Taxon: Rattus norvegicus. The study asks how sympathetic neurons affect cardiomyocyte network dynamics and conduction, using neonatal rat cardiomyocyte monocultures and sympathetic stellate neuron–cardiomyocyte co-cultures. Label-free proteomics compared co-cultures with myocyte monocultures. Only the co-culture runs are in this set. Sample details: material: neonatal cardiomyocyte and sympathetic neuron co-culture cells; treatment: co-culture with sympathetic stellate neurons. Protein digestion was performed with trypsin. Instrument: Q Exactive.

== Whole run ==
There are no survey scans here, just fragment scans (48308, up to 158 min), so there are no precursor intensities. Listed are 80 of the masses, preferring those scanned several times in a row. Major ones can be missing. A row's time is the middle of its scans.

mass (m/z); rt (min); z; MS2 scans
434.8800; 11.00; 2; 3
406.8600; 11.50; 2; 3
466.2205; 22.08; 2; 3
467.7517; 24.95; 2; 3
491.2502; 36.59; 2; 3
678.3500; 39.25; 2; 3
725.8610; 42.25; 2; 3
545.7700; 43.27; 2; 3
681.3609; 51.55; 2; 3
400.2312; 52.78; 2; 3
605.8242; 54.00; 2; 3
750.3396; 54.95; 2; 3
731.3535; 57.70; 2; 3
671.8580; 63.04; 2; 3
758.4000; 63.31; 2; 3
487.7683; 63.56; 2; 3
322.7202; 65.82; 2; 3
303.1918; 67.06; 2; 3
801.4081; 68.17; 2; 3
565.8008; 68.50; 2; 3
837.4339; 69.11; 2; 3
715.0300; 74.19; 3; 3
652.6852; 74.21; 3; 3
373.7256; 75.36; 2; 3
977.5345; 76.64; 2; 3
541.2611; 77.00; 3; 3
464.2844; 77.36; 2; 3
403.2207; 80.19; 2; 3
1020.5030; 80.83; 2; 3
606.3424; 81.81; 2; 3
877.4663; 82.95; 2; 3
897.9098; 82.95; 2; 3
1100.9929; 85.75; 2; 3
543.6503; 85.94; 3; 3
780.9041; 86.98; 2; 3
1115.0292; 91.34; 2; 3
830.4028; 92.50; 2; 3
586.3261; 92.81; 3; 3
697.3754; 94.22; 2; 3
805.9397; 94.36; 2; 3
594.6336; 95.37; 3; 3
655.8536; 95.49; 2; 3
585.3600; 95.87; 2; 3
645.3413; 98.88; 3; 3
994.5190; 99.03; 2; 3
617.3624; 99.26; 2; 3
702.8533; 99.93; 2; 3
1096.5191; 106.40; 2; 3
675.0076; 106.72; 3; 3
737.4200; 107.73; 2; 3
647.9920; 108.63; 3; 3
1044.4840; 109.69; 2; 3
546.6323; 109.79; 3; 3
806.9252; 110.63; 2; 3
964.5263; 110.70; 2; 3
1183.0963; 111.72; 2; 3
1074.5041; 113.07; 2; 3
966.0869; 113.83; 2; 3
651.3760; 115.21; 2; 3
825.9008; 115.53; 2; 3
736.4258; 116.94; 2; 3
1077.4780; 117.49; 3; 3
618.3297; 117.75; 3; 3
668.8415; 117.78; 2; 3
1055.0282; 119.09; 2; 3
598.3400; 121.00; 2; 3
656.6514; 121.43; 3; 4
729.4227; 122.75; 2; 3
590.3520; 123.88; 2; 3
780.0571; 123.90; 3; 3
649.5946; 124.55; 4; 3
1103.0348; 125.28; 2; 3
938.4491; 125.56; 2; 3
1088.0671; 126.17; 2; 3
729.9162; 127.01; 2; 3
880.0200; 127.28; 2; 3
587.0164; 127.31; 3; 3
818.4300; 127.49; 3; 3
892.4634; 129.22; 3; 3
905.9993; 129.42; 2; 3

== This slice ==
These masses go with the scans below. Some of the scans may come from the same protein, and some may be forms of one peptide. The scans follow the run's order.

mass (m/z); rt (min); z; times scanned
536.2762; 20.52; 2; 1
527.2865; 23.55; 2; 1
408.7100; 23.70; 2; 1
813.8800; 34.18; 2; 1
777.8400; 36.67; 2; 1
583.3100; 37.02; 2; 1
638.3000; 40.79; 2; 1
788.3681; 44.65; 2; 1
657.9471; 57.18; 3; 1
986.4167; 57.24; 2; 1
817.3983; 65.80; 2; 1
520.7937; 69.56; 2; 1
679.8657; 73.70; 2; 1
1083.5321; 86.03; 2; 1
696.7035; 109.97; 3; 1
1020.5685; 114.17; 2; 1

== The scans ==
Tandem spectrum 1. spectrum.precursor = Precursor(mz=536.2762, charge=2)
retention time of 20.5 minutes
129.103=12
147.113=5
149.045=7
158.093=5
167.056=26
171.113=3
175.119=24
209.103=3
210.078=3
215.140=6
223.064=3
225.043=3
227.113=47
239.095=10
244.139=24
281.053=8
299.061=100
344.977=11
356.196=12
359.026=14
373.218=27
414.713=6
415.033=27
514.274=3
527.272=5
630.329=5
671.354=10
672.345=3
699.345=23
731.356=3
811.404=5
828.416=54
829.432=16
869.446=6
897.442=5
Top hit: SRPTQEPTR, fairly confident, 90%
Protein: DnaJ heat shock protein family (Hsp40) member B1 (Dnajb1, D3ZUU5)
Fragment matches: {"y7": 828.42, "b2-NH3": 227.11, "y3": 373.22, "b2": 244.14, "y1": 175.12, "b6": 699.35, "y3-NH3": 356.20, "a8": 869.45, "y7++": 414.71, "b8": 897.44, "y7-NH3": 811.40, "precursor-H2O++": 527.27, "y1-NH3": 158.09, "y5": 630.33, "y6": 731.36}

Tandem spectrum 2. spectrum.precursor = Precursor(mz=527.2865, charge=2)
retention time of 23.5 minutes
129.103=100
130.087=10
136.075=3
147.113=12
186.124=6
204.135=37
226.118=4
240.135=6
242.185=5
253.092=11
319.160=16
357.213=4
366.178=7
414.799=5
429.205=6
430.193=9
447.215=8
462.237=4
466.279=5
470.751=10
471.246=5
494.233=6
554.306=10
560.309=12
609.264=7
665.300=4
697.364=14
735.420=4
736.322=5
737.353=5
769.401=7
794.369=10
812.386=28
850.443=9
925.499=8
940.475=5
Top hit: IKDHLQN(+0.98)GK, confident, 99%
Protein: Nucleolar RNA helicase 2 (Ddx21, Q3B8Q1)
Fragment matches: {"y1-H2O": 129.10, "y2": 204.14, "y7": 812.39, "y3": 319.16, "y6": 697.36, "y1": 147.11, "y5": 560.31, "int DH": 253.09, "y8++": 470.75, "y7-H2O": 794.37, "y1-NH3": 130.09, "y4-NH3": 430.19, "b7": 850.44, "y4": 447.22, "int DHL": 366.18, "y2-H2O": 186.12, "int DHLQ": 494.23, "y8": 940.48, "b2": 242.19, "b3": 357.21, "b6": 735.42, "y8-NH3++": 462.24}

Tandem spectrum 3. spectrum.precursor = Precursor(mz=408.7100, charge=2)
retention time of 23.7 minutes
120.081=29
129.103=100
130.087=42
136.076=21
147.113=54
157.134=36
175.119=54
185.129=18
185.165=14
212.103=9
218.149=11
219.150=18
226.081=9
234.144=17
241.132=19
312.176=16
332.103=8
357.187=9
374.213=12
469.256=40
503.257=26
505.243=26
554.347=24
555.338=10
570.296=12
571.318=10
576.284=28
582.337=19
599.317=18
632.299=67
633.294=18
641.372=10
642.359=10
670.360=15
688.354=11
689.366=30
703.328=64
Top hit: LAEEQAR, fairly confident, 90%
Protein: a variant or close relative of Caldesmon 1 (Cald1, A0A8I6GCL3)
Fragment matches: {"y5": 632.30, "y6": 703.33, "y1": 175.12, "a2": 157.13, "y4": 503.26, "b2": 185.13, "y3": 374.21, "y3-NH3": 357.19}

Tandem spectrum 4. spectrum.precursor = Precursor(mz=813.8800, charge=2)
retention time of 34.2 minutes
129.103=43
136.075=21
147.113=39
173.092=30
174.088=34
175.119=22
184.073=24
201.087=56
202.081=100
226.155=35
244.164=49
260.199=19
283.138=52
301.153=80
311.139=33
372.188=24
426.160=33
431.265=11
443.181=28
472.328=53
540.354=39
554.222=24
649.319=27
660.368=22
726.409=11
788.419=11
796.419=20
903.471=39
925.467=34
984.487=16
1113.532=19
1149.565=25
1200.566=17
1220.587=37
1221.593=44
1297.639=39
Top hit: AEEPSEEEADAPKPK, confident, 99%
Protein: Nucleolar RNA helicase 2 (Ddx21, Q3B8Q1)
Fragment matches: {"b2": 201.09, "y2": 244.16, "y1-H2O": 129.10, "y1": 147.11, "y5": 540.35, "y12": 1297.64, "y2-H2O": 226.16, "a2": 173.09, "y12++": 649.32, "y10": 1113.53, "y11": 1200.57, "y9": 984.49, "y7": 726.41}

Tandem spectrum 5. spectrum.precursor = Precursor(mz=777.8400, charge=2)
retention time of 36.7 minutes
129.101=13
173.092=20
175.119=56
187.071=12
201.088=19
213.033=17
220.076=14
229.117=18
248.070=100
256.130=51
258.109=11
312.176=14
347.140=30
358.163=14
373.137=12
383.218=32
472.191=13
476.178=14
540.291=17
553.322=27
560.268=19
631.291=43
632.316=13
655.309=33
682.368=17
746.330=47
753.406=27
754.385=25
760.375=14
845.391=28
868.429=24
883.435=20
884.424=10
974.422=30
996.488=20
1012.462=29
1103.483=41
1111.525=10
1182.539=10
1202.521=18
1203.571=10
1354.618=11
Top hit: AEGDGEQDAEGIAHR, confident, 99%
Protein: Caldesmon 1 (Cald1, A0A8I6GCL3)
Fragment matches: {"y1": 175.12, "y3": 383.22, "y5": 553.32, "y7": 753.41, "y8": 868.43, "a2": 173.09, "y9": 996.49, "b2": 201.09, "y6": 682.37, "y2": 312.18, "b4": 373.14, "b3": 258.11, "y13": 1354.62, "y11": 1182.54}

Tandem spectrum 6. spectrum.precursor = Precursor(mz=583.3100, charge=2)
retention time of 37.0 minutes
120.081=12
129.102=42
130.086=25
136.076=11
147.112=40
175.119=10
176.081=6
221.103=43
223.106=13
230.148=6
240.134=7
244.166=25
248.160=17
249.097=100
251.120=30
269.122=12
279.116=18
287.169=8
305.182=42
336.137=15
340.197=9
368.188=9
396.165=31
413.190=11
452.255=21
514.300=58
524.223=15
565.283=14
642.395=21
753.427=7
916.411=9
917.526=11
Top hit: (-17.03)-QHFQKPGNVK, confident, 99%
Protein: MICOS complex subunit (Apoo, M0R7V3)
Fragment matches: {"b2": 249.10, "y5": 514.30, "a2": 221.10, "y1-H2O": 129.10, "y1": 147.11, "b3": 396.17, "y1-NH3": 130.09, "y6": 642.40, "b4": 524.22, "int PGN": 269.12, "imm. F": 120.08, "y8": 917.53, "int HFQ": 413.19, "y7-NH3": 753.43}

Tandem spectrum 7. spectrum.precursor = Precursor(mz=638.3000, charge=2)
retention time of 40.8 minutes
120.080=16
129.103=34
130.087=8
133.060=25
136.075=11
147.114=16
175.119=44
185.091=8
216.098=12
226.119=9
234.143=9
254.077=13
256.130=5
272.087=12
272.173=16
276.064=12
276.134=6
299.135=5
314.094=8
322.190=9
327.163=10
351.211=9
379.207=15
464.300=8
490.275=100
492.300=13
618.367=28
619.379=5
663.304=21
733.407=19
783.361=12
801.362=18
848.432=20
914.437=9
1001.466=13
Top hit: (-17.03)-QTSQDDKPAFR, confident, 99%
Protein: Caldesmon 1 (Cald1, A0A8I6GCL3)
Fragment matches: {"y4": 490.28, "y1": 175.12, "y5": 618.37, "y7": 848.43, "y6": 733.41, "imm. F": 120.08, "int SQ": 216.10, "y2": 322.19, "a2": 185.09}

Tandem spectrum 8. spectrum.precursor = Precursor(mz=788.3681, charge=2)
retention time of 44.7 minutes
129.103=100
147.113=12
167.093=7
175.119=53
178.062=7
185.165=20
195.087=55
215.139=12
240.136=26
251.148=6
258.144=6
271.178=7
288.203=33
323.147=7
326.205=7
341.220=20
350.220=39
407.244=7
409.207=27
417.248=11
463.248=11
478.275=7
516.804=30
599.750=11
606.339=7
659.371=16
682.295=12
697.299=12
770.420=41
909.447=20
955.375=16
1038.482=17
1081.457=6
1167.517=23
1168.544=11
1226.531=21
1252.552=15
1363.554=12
Top hit: VLHGAQTSDEEKDF, confident, 99%
Protein: SRA stem-loop-interacting RNA-binding protein, mitochondrial (Slirp, D4A4W6)
Fragment matches: {"b3": 350.22, "y3": 409.21, "b11": 1167.52, "y11": 1226.53, "a2": 185.17, "b9": 909.45, "b10": 1038.48, "y12": 1363.55, "y12++": 682.30, "b4": 407.24, "b5": 478.28, "b6": 606.34}

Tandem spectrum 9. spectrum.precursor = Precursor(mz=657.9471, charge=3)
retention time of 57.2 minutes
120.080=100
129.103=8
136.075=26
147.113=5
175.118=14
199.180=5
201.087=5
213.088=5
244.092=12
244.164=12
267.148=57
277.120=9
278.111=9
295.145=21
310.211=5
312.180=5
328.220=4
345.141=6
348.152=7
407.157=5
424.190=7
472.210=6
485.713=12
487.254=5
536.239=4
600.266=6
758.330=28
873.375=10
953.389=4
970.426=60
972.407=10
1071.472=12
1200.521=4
Top hit: FFEAYNETPDGTQC(+57.02)HR, confident, 99%
Protein: NADH dehydrogenase [ubiquinone] 1 alpha subcomplex subunit 11 (Ndufa11, Q80W89)
Fragment matches: {"imm. F": 120.08, "y8": 970.43, "a2": 267.15, "y6": 758.33, "imm. Y": 136.08, "b2": 295.15, "y1": 175.12, "y8++": 485.71, "y9": 1071.47, "y7": 873.38, "int FE": 277.12, "b3": 424.19, "y3": 472.21, "int NET": 345.14, "y4": 600.27, "int YNE": 407.16, "y2": 312.18, "int PD": 213.09, "int EA": 201.09, "y9++": 536.24, "y8-NH3": 953.39, "y10": 1200.52}

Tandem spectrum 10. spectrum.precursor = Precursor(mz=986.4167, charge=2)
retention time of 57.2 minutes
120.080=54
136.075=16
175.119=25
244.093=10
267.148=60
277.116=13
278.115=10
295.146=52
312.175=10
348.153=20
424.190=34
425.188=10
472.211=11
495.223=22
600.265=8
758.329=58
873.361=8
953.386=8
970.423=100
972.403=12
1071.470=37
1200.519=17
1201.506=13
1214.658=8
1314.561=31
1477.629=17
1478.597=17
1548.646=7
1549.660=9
Same neutral mass as scan 9, at another charge and at about the same time. Shared peaks include scan 9's y2, y3, y4, y6, y7, y8, y9 and y10.
Top hit: FFEAYNETPDGTQC(+57.02)HR, confident, 99%
Protein: NADH dehydrogenase [ubiquinone] 1 alpha subcomplex subunit 11 (Ndufa11, Q80W89)
Fragment matches: {"y8": 970.42, "a2": 267.15, "y6": 758.33, "imm. F": 120.08, "b2": 295.15, "y9": 1071.47, "b3": 424.19, "y11": 1314.56, "y1": 175.12, "b4": 495.22, "y12": 1477.63, "y10": 1200.52, "imm. Y": 136.08, "y3": 472.21, "int YN": 278.12, "y2": 312.18, "int NE": 244.09, "y13 M+1": 1549.66, "y8-NH3": 953.39, "y4": 600.27, "y7": 873.36, "y13": 1548.65}

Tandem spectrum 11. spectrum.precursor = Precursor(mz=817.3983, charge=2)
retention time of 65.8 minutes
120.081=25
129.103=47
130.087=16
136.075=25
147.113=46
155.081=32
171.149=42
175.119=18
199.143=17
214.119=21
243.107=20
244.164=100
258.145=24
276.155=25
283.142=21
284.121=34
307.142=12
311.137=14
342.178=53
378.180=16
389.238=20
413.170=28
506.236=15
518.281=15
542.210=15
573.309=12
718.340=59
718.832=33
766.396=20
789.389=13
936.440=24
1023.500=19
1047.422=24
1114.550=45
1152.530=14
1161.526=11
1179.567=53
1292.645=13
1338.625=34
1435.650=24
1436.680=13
Top hit: VVPGEEEQTFEIEK, confident, 99%
Protein: Tissue-type plasminogen activator (Plat, P19637)
Fragment matches: {"y12++": 718.34, "y1-H2O": 129.10, "y1": 147.11, "a2": 171.15, "y11": 1338.63, "int PGEE": 413.17, "imm. F": 120.08, "y2": 276.16, "y12": 1435.65, "y2-H2O": 258.15, "y3": 389.24, "y6": 766.40, "y8": 1023.50, "b2": 199.14, "y1-NH3": 130.09, "int PGEEE": 542.21, "y4": 518.28, "y9": 1152.53}
Further peaks fit a co-eluting peptide: VNQIGSVTESLQAC(+57.02)K (2+, m/z 817.41): b2 214.12, y2 307.14, b3 342.18, y3 378.18, y4 506.24, y8 936.44, y11 1179.57, y12 1292.65

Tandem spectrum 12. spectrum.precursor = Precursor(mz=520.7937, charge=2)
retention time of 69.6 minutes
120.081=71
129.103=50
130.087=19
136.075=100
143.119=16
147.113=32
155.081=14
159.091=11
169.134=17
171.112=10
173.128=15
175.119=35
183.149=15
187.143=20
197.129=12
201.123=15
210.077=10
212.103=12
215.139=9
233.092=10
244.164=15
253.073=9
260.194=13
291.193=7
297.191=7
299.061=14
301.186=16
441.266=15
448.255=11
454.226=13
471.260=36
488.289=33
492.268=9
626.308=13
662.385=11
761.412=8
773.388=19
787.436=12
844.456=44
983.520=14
Top hit: VPGGIEPMLK, confident, 99%
Protein: Cullin-5 (Cul5, Q9JJ31)
Fragment matches: {"y1-H2O": 129.10, "y8": 844.46, "y9++": 471.26, "y4": 488.29, "y1": 147.11, "y1-NH3": 130.09, "a2": 169.13, "int PGGIE": 454.23, "y2": 260.19, "b2": 197.13, "int PGG": 212.10, "y7": 787.44}

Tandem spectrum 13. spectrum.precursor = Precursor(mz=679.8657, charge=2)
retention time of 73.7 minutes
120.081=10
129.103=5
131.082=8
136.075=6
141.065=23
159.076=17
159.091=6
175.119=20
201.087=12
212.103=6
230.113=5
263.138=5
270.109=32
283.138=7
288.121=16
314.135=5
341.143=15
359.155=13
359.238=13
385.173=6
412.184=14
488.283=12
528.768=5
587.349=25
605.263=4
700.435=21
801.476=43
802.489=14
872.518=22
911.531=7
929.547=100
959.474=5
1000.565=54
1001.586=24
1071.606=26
Top hit: no peptide assigned

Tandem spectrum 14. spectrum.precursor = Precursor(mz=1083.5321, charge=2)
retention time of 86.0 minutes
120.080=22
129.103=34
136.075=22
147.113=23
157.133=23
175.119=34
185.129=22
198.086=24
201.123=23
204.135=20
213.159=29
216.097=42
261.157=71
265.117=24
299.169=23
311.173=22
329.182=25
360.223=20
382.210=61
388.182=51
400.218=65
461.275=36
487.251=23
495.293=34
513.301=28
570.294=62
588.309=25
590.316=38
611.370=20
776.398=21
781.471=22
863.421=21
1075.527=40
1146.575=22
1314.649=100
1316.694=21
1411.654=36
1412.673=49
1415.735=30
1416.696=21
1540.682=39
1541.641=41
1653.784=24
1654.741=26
Top hit: AINTLLEGSSDTTSWETVGGK, confident, 99%
Protein: Ubiquitin-associated protein 2 (Ubap2, A0A0G2JYI7)
Fragment matches: {"y3": 261.16, "b4": 400.22, "b4-H2O": 382.21, "int NT": 216.10, "y15": 1540.68, "y6": 590.32, "y14": 1411.65, "y5": 461.28, "y1-H2O": 129.10, "b5-H2O": 495.29, "b5": 513.30, "int INT": 329.18, "int NT-H2O": 198.09, "y16": 1653.78, "int TV": 201.12, "b3": 299.17, "a2": 157.13, "y1": 147.11, "b2": 185.13, "int INT-H2O": 311.17, "y8": 863.42, "y7": 776.40, "y2": 204.14, "y4": 360.22}

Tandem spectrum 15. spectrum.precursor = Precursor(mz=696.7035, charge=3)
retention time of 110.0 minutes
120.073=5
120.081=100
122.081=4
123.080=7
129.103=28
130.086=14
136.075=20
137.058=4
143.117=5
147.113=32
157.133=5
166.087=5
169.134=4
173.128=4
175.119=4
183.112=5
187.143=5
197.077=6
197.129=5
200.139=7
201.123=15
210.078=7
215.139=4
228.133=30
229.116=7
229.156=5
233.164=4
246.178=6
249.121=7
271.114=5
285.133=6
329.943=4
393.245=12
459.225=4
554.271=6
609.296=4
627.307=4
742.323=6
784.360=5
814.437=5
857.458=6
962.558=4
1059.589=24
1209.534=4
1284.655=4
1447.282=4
Top hit: GGLFTDITSHPWQAAIFVK, fairly confident, 90%
Protein: Tissue-type plasminogen activator (Plat, P19637)
Fragment matches: {"imm. F": 120.08, "y1": 147.11, "b3": 228.13, "y1-H2O": 129.10, "y9": 1059.59, "int DI-CO": 201.12, "y1-NH3": 130.09, "y3": 393.25, "int FT": 249.12, "a3": 200.14, "int DI": 229.12, "y2": 246.18, "y15++": 857.46, "int PWQAA": 554.27, "y3++": 197.13, "y2-NH3": 229.16, "int IT-CO": 187.14, "int IT": 215.14, "y8": 962.56}

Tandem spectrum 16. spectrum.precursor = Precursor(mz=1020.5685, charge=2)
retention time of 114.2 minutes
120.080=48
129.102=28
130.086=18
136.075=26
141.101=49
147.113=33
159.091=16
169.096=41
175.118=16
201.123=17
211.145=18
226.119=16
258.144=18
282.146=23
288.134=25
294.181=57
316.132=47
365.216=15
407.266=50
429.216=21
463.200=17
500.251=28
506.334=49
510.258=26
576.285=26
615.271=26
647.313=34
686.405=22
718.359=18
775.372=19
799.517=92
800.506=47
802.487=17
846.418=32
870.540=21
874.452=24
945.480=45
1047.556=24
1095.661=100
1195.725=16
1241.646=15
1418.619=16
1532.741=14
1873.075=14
Top hit: APPSFFAQVPQAPPVLVFK, confident, 98%
Protein: Aspartate aminotransferase, cytoplasmic (Got1, P13221)
Fragment matches: {"y10": 1095.66, "y7": 799.52, "y2": 294.18, "int PPVL": 407.27, "y4": 506.33, "a2": 141.10, "imm. F": 120.08, "b9": 945.48, "b2": 169.10, "b6": 647.31, "y1": 147.11, "b8": 846.42, "b5": 500.25, "y1-H2O": 129.10, "int PPSFF": 576.29, "int PPS": 282.15, "int PPSF": 429.22, "y8": 870.54, "b7": 718.36, "y1-NH3": 130.09, "int PQ": 226.12, "b12": 1241.65, "int APPV": 365.22}

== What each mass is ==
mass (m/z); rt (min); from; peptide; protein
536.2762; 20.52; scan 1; SRPTQEPTR; Dnajb1
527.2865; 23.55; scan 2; IKDHLQN(+0.98)GK; Ddx21
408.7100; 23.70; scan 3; LAEEQAR; a variant or close relative of Cald1
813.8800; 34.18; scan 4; AEEPSEEEADAPKPK; Ddx21
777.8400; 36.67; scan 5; AEGDGEQDAEGIAHR; Cald1
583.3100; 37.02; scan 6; (-17.03)-QHFQKPGNVK; Apoo
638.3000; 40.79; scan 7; (-17.03)-QTSQDDKPAFR; Cald1
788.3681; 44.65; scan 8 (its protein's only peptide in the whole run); VLHGAQTSDEEKDF; Slirp (rests on one peptide)
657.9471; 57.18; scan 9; FFEAYNETPDGTQC(+57.02)HR; Ndufa11
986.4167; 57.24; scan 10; FFEAYNETPDGTQC(+57.02)HR; Ndufa11
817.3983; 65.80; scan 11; VVPGEEEQTFEIEK; Plat
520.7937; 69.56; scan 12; VPGGIEPMLK; Cul5
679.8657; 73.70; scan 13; unknown; -
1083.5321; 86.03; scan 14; AINTLLEGSSDTTSWETVGGK; Ubap2
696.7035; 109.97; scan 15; GGLFTDITSHPWQAAIFVK; Plat
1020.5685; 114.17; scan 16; APPSFFAQVPQAPPVLVFK; Got1

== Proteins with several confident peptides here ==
- Scans 2 and 4: 2 peptides of Nucleolar RNA helicase 2 (Ddx21, Q3B8Q1). These scans cover residues 115-129 and 315-323 of its 782 residues.
- Scans 3, 5 and 7: 3 peptides of Caldesmon 1 (Cald1, A0A8I6GCL3) or of its close relatives.
- Scans 11 and 15: 2 peptides of Tissue-type plasminogen activator (Plat, P19637). These scans cover residues 311-329 and 376-389 of its 559 residues.